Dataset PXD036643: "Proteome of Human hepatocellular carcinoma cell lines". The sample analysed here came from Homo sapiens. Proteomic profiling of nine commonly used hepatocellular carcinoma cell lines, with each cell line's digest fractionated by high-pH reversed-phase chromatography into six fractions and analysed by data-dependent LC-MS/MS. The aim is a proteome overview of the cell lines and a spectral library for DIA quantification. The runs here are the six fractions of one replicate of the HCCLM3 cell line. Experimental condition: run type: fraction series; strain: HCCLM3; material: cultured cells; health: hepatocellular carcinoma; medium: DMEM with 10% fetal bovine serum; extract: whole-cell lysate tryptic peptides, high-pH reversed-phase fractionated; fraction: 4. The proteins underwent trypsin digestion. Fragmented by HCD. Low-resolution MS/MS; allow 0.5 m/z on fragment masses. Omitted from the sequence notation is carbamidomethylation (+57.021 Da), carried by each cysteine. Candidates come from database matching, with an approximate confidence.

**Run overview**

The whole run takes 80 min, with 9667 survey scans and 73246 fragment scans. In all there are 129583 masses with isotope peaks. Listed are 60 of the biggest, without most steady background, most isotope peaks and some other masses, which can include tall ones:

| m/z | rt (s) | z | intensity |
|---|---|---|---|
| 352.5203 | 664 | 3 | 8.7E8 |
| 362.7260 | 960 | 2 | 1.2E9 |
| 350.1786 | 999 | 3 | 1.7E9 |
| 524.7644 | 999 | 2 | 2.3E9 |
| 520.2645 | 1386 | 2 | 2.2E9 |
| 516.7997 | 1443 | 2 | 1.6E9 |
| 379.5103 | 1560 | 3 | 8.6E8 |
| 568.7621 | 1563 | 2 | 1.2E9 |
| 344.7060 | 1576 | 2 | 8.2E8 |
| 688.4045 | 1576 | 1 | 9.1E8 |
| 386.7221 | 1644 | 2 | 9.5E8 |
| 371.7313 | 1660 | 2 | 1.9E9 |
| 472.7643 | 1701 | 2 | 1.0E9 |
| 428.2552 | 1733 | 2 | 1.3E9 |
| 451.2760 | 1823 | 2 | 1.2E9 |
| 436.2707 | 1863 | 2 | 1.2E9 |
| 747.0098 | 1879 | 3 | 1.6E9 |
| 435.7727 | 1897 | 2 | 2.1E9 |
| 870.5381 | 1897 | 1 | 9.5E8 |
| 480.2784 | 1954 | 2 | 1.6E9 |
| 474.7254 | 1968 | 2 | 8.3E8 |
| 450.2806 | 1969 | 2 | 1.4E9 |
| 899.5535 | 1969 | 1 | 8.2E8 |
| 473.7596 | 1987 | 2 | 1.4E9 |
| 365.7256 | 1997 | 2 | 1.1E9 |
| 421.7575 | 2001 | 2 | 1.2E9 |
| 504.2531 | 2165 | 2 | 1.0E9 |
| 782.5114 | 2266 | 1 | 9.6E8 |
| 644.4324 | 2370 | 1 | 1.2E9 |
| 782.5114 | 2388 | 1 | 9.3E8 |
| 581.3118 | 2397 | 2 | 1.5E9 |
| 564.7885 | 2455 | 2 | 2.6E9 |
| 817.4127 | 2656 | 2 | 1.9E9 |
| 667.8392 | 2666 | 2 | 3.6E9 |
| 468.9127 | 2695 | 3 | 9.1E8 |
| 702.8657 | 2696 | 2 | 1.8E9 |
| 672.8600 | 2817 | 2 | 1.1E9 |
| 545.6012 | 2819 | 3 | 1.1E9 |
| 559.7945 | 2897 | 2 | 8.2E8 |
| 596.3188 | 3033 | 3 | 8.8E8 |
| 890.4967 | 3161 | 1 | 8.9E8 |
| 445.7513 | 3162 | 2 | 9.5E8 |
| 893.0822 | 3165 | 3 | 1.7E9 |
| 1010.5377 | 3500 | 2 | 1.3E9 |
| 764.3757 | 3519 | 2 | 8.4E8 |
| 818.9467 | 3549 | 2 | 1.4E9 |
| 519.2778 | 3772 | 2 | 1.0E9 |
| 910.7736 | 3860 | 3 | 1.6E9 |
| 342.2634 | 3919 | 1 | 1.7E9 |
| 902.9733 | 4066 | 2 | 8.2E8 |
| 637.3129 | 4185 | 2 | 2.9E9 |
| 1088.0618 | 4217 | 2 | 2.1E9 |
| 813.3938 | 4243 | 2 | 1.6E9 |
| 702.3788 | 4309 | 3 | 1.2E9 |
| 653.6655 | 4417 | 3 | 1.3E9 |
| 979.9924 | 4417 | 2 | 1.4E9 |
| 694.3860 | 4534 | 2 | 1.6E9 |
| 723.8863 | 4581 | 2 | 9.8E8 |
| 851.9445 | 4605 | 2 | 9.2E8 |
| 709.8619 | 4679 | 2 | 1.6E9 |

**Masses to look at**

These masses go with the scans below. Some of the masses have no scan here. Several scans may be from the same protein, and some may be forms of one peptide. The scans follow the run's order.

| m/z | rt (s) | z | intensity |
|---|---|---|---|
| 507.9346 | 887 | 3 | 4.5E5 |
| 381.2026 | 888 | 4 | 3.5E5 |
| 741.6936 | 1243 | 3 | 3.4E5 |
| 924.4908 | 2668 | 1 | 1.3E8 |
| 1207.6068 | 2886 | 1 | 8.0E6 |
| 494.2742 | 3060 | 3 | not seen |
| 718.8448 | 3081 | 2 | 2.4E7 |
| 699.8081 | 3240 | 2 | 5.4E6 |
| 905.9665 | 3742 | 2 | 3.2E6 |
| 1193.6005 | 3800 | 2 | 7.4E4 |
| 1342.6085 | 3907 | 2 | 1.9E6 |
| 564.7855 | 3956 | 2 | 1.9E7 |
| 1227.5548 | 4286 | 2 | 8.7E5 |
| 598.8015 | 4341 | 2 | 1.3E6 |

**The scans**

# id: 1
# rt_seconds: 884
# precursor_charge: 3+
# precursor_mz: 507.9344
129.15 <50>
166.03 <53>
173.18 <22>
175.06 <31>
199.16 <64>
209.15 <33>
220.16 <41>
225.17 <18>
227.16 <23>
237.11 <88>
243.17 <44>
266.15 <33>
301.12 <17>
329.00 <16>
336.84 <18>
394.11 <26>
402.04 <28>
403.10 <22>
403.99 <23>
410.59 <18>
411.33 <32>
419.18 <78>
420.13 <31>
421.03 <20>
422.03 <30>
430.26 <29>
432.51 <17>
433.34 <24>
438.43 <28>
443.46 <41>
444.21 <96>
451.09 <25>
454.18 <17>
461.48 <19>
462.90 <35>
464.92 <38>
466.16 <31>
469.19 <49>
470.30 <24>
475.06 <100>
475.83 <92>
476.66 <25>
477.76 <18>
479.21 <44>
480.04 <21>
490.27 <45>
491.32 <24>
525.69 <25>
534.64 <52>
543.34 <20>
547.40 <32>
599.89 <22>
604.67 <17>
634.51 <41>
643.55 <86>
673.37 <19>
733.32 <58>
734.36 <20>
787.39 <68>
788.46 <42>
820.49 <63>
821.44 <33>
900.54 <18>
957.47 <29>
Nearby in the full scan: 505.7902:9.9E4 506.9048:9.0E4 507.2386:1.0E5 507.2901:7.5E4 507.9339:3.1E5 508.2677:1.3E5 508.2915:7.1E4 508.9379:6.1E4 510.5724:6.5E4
Interpreted peaks:
ion	m/z
y1 +R	175.06
y3 +PF	419.18
y4 +K	547.40
y6 +GE	733.32
y7 +S	820.49
y7++	410.59
y8 +H	957.47
y8++	479.21
y10++ +LQ	599.89
y11++ +S	643.55
y12+++ +H	475.06
b2 +VH	237.11
a2	209.15
y9++ or b10-H2O++	543.34
y3 iso1	420.13
y6 iso1	734.36
y7 iso1	821.44
Leading candidate: VHSLQHSGEKPFR
Match confidence: 0.99
From: Zinc finger protein 652 (ZNF652, Q9Y2D9) (or a close relative)

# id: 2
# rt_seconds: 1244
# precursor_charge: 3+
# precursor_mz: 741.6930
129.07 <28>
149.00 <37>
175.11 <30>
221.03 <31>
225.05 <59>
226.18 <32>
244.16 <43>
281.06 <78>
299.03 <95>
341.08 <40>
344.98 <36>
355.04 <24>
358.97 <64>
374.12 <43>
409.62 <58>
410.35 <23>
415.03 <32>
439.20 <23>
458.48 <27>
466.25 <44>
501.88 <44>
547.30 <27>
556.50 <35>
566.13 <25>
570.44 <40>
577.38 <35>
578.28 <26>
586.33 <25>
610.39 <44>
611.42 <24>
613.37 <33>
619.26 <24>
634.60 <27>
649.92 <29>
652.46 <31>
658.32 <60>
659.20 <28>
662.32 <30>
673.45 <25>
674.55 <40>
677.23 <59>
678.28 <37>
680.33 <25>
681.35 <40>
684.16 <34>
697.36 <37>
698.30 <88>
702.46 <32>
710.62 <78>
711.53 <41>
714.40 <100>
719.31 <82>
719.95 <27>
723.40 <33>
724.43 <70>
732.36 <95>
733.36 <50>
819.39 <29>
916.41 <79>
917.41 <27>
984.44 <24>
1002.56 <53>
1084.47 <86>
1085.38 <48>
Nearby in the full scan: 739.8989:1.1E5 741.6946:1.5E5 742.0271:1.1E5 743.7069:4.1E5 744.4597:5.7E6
Interpreted peaks:
ion	m/z
y2 +PK	244.16
y5 +SCS	578.28
y7 +PG	732.36
y8 +S	819.39
y8++	410.35
y9 +P	916.41
y11 +PA	1084.47
b2 +HS	225.05
b6	610.39
b9++ +HAL	466.25
b10 +A	1002.56
b10++	501.88
b11++ +H	570.44
b12++ +P	619.26
y1-H2O	129.07
b10-H2O	984.44
y7 iso1	733.36
y9 iso1	917.41
y11 iso1	1085.38
Leading candidate: HSASNLHALAHPAPSPGSCSPK
Match confidence: 0.99
From: mRNA decay activator protein ZFP36L2 (ZFP36L2, P47974)

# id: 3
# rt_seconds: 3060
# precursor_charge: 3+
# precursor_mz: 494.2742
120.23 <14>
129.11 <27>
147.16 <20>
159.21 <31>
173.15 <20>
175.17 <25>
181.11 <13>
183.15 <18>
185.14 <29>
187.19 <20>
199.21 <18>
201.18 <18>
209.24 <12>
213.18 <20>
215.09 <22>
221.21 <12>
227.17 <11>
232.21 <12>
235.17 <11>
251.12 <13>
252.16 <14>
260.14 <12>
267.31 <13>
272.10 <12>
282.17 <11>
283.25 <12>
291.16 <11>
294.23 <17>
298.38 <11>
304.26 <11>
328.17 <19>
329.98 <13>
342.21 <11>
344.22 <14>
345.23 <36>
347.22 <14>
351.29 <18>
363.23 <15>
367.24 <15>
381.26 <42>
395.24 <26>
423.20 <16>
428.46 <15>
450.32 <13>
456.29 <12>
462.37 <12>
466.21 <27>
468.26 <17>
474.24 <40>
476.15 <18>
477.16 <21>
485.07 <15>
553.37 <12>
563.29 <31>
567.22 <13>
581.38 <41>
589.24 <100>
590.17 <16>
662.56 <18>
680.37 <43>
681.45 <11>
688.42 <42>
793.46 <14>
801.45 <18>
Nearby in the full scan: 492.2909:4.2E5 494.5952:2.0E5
Interpreted peaks:
ion	m/z
y1 +R	175.17
y2 +G	232.21
y3 +L	345.23
y4 +E	474.24
y5 +D	589.24
y6 +V	688.42
y7 +L	801.45
b2 +AT	173.15
b4 +AH	381.26
b5 +S	468.26
b6 +L	581.38
b6++	291.16
b7 +V	680.37
b8 +L	793.46
y4-H2O	456.29
b4-H2O	363.23
b6-H2O	563.29
a6	553.37
y5 iso1	590.17
b7 iso1	681.45
Leading candidate: ATAHSLVLVDELGR
Match confidence: 0.99
From: DNA mismatch repair protein Msh6 (MSH6, P52701)

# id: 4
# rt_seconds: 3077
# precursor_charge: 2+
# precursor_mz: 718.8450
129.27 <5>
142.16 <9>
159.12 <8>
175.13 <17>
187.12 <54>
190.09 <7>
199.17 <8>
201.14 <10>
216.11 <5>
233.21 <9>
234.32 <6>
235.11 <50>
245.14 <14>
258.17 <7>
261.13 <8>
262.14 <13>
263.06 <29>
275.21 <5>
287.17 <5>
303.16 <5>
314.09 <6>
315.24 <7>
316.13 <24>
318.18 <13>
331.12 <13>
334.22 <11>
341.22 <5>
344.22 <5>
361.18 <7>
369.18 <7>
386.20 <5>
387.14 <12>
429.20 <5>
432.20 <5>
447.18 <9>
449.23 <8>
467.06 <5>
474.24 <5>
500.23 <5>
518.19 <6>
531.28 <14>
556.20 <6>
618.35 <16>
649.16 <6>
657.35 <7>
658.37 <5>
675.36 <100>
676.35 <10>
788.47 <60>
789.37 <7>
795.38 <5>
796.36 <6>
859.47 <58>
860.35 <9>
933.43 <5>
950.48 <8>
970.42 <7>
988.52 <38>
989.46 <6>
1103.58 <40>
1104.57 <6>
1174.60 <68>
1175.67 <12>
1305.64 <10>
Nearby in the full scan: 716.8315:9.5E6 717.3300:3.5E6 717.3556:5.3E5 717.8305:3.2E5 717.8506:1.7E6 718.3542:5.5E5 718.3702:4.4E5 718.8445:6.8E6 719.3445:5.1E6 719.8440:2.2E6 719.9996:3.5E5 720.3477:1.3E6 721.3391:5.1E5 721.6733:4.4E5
Interpreted peaks:
ion	m/z
y1 +R	175.13
y2 +S	262.14
y3 +V	361.18
y4 +L	474.24
y5 +G	531.28
y6 +S	618.35
y7 +G	675.36
y8 +L	788.47
y9 +A	859.47
y10 +E	988.52
y11 +D	1103.58
y12 +A	1174.60
y13 +M	1305.64
b2 +MM	263.06
b3 +A	334.22
b4 +D	449.23
b6 +EA	649.16
y3-NH3	344.22
y7-H2O	657.35
b3-H2O	316.13
a2	235.11
y2-NH3 or b2-H2O	245.14
y7 iso1	676.35
y8 iso1	789.37
y9 iso1	860.35
y10 iso1	989.46
y11 iso1	1104.57
y12 iso1	1175.67
Leading candidate: MMADEALGSGLVSR
Match confidence: 0.99
From: Delta(3,5)-Delta(2,4)-dienoyl-CoA isomerase, mitochondrial (ECH1, Q13011)

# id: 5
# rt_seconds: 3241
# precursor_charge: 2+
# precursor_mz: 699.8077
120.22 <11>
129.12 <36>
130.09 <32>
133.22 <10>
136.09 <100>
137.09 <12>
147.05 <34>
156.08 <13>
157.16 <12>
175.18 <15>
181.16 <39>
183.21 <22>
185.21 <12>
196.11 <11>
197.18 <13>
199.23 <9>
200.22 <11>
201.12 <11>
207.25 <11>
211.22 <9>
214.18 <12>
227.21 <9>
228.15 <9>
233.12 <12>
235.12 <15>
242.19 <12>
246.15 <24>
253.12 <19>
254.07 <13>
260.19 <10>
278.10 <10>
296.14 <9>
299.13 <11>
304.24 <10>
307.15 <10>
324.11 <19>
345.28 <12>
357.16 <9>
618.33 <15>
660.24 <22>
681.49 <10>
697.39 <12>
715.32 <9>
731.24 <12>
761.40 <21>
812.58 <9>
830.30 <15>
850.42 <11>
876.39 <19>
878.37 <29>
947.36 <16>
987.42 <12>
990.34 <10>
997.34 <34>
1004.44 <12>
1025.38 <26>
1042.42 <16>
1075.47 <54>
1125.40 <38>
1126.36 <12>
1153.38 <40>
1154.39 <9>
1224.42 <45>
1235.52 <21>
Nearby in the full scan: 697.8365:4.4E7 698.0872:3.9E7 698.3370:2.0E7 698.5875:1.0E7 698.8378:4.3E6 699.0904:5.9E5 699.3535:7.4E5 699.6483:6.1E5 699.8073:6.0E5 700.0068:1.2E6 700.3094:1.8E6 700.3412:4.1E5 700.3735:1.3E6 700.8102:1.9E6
Interpreted peaks:
ion	m/z
y1 +K	147.05
y2 +V	246.15
y7	876.39
y8 +Q	1004.44
y9 +A	1075.47
y10 +C	1235.52
y10++	618.33
b2 +YC	324.11
b5 +AQD(na)	660.24
b6 +A	731.24
b7 +F	878.37
b8 +F	1025.38
b9 +Q	1153.38
y1-H2O	129.12
y3-NH3	357.16
y8-NH3	987.42
a2	296.14
b9 iso1	1154.39
Leading candidate: YCAQDAFFQVK + a sodium ion in place of a proton (+21.982 Da) (site open)
Match confidence: 0.90
From: Delta(3,5)-Delta(2,4)-dienoyl-CoA isomerase, mitochondrial (ECH1, Q13011)

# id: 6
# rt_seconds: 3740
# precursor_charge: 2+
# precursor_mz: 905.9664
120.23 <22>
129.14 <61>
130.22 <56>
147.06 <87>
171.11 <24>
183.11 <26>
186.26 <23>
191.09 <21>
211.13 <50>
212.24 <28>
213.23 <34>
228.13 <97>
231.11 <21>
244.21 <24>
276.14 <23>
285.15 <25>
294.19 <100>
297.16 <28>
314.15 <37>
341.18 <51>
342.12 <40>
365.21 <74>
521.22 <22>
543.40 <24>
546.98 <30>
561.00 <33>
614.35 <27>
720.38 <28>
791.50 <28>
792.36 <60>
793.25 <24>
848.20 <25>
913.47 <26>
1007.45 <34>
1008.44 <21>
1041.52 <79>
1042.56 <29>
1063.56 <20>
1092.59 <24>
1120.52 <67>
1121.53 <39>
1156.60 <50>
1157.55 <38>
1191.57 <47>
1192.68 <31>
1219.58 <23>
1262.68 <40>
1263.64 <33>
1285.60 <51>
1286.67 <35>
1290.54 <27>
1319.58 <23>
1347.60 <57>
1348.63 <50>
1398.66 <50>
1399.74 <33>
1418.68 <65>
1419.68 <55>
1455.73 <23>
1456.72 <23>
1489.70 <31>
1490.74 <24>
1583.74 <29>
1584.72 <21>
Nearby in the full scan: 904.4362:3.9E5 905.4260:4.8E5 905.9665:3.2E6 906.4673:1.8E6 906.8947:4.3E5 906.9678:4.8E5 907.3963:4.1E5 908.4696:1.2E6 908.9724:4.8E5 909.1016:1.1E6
Interpreted peaks:
ion	m/z
y1 +K	147.06
y2 +F	294.19
y3 +A	365.21
y5 +GV	521.22
y11	1156.60
y12 +E	1285.60
y13 +L	1398.66
y16 +GGA	1583.74
b2 +VQ	228.13
b3 +G	285.15
b8	792.36
b10 +SQ	1007.45
b11 +L	1120.52
b12 +V	1219.58
b13 +A	1290.54
b14 +G	1347.60
y1-H2O	129.14
y2-H2O	276.14
b2-NH3	211.13
a4	314.15
imm F	120.23
b8 iso1	793.25
b10 iso1	1008.44
b11 iso1	1121.53
y11 iso1	1157.55
y12 iso1	1286.67
b14 iso1	1348.63
y13 iso1	1399.74
y16 iso1	1584.72
Leading candidate: VQGGALEDSQLVAGVAFK with a sodium ion in place of a proton (+21.982 Da) (unlocalised)
Match confidence: 0.90
From: T-complex protein 1 subunit eta (CCT7, Q99832)

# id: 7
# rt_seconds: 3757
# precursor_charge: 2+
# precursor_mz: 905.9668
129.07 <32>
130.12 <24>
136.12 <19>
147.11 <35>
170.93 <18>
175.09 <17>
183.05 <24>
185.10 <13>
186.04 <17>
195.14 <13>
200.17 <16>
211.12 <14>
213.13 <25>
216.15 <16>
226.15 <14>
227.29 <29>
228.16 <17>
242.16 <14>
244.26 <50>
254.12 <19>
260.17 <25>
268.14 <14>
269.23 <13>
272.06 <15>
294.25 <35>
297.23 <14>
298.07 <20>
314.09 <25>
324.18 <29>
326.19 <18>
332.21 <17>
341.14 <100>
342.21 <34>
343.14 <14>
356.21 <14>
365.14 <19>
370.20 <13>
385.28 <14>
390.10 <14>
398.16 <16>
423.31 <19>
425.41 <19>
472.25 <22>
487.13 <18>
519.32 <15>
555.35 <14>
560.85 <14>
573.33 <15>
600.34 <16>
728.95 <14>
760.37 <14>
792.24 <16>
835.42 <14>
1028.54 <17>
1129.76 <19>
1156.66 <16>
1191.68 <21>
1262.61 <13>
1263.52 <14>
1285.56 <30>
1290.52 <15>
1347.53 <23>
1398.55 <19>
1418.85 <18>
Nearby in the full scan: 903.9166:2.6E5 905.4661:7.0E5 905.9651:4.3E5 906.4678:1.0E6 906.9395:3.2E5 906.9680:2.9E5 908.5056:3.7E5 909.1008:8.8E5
The same precursor as scan 6 and at about the same time. The peaks in common include scan 6's b13, b14, y1, y2, y3, y11, y12 and y13.
Interpreted peaks:
ion	m/z
y1 +K	147.11
y2 +F	294.25
y3 +A	365.14
y11	1156.66
y12 +E	1285.56
y13 +L	1398.55
b8	792.24
b13	1290.52
b14 +G	1347.53
y1-H2O	129.07
b2-NH3	211.12
b3-NH3	268.14
b4-H2O	324.18
a2	200.17
a4	314.09
a5	385.28
Leading candidate: VQGGALEDSQLVAGVAFK plus a sodium ion in place of a proton (+21.982 Da), site not determined
Match confidence: 0.90
From: T-complex protein 1 subunit eta (CCT7, Q99832)

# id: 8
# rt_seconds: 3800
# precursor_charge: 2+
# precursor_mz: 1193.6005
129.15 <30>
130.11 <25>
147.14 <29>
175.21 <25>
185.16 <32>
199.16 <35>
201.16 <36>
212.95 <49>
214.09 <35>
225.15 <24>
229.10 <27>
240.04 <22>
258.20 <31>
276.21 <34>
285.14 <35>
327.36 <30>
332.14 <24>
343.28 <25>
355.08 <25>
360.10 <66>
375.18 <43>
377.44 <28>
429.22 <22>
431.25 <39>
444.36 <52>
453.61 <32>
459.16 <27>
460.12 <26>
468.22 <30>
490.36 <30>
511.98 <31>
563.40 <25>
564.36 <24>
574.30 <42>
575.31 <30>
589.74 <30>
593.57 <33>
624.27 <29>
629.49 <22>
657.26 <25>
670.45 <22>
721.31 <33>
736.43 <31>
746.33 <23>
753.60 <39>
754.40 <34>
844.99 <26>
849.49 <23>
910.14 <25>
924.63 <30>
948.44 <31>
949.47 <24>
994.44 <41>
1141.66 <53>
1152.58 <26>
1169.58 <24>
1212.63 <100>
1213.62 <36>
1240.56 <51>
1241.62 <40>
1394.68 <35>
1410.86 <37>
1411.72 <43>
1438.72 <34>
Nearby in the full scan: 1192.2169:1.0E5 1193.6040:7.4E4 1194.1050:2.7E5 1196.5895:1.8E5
Interpreted peaks:
ion	m/z
y1 +K	147.14
y2 +E	276.21
y3 +V	375.18
y4 +D	490.36
y6 +FV	736.43
y8 +PD	948.44
y18++	994.44
b2 +QR	285.14
b5 +NPQ	624.27
b10	1169.58
b11 +A	1240.56
b13 +PT	1438.72
y1-H2O	129.15
b7-NH3	849.49
b10-NH3	1152.58
a4	468.22
y8 iso1	949.47
b11 iso1	1241.62
Leading candidate: QRNPQELGVFAPTPDFVDVEK
Match confidence: 0.99
From: Ras and Rab interactor 2 (RIN2, Q8WYP3)

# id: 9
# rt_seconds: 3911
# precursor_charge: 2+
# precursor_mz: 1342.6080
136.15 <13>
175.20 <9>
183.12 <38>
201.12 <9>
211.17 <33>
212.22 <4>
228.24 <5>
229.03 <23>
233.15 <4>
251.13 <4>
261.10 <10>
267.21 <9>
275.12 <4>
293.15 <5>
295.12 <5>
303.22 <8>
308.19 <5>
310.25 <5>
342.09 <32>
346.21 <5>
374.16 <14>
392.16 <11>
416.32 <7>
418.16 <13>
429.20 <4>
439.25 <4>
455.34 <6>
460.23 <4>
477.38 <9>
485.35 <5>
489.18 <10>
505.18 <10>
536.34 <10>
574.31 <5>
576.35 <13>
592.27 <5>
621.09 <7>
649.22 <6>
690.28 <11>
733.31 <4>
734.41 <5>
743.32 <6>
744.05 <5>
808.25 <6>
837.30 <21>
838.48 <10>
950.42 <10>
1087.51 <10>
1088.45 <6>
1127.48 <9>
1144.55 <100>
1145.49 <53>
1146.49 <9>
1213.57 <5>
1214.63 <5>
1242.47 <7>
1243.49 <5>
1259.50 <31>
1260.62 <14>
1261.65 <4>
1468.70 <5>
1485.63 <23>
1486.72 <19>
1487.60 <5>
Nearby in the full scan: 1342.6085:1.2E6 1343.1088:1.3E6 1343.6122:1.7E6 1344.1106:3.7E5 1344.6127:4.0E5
Interpreted peaks:
ion	m/z
y1 +R	175.20
y2 +Q	303.22
y3 +I	416.32
y4 +C	576.35
y5 +N	690.28
y6 +F	837.30
y7 +I	950.42
y8 +H	1087.51
y9 +G	1144.55
y10 +N(deam)	1259.50
y12 +PE	1485.63
y12++	743.32
b2 +VE	229.03
b3 +Y	392.16
b4 +P	489.18
b6 +IM	733.31
y9-NH3	1127.48
y10-NH3	1242.47
y12-NH3	1468.70
y12-H2O++	734.41
b2-H2O	211.17
b3-H2O	374.16
a2	201.12
a5	574.31
imm Y	136.15
y6 iso1	838.48
y8 iso1	1088.45
y9 iso1	1145.49
y10-NH3 iso1	1243.49
y10 iso1	1260.62
y12 iso1	1486.72
Leading candidate: VEYPIMYSTDPEN(deam)GHIFNCIQR
Match confidence: 0.40
From: Glutathione S-transferase 3, mitochondrial (MGST3, O14880), if the peptide is right

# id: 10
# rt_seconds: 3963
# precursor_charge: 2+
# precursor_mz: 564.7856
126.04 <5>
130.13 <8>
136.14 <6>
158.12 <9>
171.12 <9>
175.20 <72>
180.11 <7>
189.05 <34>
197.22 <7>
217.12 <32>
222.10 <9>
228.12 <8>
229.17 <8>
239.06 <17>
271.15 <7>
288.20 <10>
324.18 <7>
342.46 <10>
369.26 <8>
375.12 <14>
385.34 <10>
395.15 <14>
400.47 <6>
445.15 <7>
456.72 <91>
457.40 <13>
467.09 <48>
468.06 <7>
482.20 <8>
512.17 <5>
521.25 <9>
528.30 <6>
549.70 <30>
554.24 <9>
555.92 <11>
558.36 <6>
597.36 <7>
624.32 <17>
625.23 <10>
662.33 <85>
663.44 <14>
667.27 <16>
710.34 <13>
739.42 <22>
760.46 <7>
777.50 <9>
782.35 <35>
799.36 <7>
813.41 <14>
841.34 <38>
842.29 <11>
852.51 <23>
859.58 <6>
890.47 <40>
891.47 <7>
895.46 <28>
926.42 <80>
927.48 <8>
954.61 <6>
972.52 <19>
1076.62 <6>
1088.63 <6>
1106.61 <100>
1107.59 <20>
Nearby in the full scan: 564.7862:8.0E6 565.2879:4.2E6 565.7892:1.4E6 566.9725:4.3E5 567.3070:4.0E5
Interpreted peaks: no assignments
Leading candidate: unknown

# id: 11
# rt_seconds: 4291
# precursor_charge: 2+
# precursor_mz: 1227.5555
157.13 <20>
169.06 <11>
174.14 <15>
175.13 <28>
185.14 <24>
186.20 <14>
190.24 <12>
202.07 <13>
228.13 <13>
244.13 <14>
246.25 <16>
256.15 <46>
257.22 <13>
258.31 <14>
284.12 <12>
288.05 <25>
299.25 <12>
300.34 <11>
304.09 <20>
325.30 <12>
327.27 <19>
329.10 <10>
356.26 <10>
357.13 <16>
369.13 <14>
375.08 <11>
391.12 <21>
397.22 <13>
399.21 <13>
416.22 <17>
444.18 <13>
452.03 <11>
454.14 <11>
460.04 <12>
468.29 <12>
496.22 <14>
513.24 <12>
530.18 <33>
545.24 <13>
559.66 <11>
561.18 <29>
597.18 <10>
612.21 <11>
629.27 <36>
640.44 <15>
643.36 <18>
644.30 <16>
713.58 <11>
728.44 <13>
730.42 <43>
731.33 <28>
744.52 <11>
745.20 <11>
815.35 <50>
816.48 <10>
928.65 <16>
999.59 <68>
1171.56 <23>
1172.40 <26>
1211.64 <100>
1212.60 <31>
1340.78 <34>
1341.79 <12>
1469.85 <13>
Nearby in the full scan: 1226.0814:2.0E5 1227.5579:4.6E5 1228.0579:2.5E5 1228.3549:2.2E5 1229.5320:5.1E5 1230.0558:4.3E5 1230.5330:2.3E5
Interpreted peaks:
ion	m/z
y1 +R	175.13
y3 +QL	416.22
y4 +N	530.18
y5 +V	629.27
y6 +V	728.44
y7 +S	815.35
y8 +L	928.65
y9 +A	999.59
y11 +PD	1211.64
y12 +E	1340.78
y13 +E	1469.85
b1 +(ac)-M	174.14
b3 +NS	375.08
y1-H2O	157.13
y3-NH3	399.21
y4-NH3	513.24
y5-NH3	612.21
b3-H2O	357.13
b4-H2O	444.18
b5-H2O	545.24
b2 or y2	288.05
y7 iso1	816.48
y11 iso1	1212.60
y12 iso1	1341.79
Leading candidate: (ac)-MNSSTSTM(ox)SEEPDALSVVNQLR
Match confidence: 0.70
Alternatives: (ac)-M(ox)NSSTSTMSEEPDALSVVNQLR - 0.30
From: Armadillo repeat-containing protein 1 (ARMC1, Q9NVT9)

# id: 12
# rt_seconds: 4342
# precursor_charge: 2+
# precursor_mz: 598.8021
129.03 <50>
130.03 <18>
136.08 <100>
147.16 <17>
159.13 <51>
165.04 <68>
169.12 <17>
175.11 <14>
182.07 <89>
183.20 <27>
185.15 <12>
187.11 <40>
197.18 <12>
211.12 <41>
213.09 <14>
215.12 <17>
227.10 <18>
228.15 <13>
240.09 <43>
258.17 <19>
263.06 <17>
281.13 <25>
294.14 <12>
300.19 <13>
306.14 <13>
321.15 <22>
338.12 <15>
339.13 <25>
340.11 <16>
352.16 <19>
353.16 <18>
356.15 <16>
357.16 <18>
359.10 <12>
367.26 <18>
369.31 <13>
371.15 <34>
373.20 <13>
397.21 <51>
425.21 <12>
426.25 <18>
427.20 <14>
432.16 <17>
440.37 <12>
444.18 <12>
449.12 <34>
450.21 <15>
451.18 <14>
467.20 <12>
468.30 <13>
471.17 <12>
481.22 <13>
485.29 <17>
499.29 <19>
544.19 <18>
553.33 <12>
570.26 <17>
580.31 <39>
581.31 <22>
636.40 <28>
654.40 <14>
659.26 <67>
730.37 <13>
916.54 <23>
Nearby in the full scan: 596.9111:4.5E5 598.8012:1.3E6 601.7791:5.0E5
Interpreted peaks:
ion	m/z
y1 +Y	182.07
y2 +V	281.13
b2 +EK	258.17
b4 +PL	468.30
b5 +W	654.40
b7 +FD	916.54
y2-H2O	263.06
b2-H2O	240.09
b3-NH3	338.12
b5-H2O	636.40
imm Y	136.08
imm W	159.13
Leading candidate: EKPLWFDVY
Match confidence: 0.99
From: Small ribosomal subunit protein mS23 (MRPS23, Q9Y3D9)

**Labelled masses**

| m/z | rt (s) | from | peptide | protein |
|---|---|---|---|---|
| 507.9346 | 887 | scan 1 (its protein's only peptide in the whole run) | VHSLQHSGEKPFR | ZNF652 (or a close relative) (rests on one peptide) |
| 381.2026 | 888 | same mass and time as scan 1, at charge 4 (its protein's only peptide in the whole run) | VHSLQHSGEKPFR | ZNF652 (or a close relative) (rests on one peptide) |
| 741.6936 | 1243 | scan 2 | HSASNLHALAHPAPSPGSCSPK | ZFP36L2 |
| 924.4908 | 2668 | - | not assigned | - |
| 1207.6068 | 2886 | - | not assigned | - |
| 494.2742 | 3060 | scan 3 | ATAHSLVLVDELGR | MSH6 |
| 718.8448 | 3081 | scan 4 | MMADEALGSGLVSR | ECH1 |
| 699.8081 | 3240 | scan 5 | YCAQDAFFQVK plus a sodium ion in place of a proton (+21.982 Da), site not determined | ECH1 |
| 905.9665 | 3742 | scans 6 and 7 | VQGGALEDSQLVAGVAFK with a sodium ion in place of a proton (+21.982 Da) (unlocalised) | CCT7 |
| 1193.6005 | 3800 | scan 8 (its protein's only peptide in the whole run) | QRNPQELGVFAPTPDFVDVEK | RIN2 (rests on one peptide) |
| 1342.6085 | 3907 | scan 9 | VEYPIMYSTDPEN(deam)GHIFNCIQR (only a guess) | MGST3, if the peptide is right |
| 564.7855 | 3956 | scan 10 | not assigned | - |
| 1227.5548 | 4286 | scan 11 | (ac)-MNSSTSTM(ox)SEEPDALSVVNQLR (site uncertain) | ARMC1 |
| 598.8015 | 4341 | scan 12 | EKPLWFDVY | MRPS23 |

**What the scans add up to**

- Scans 4 and 5: 2 peptides of Delta(3,5)-Delta(2,4)-dienoyl-CoA isomerase, mitochondrial (ECH1, Q13011). These scans cover residues 186-196 and 232-245 of its 328 residues.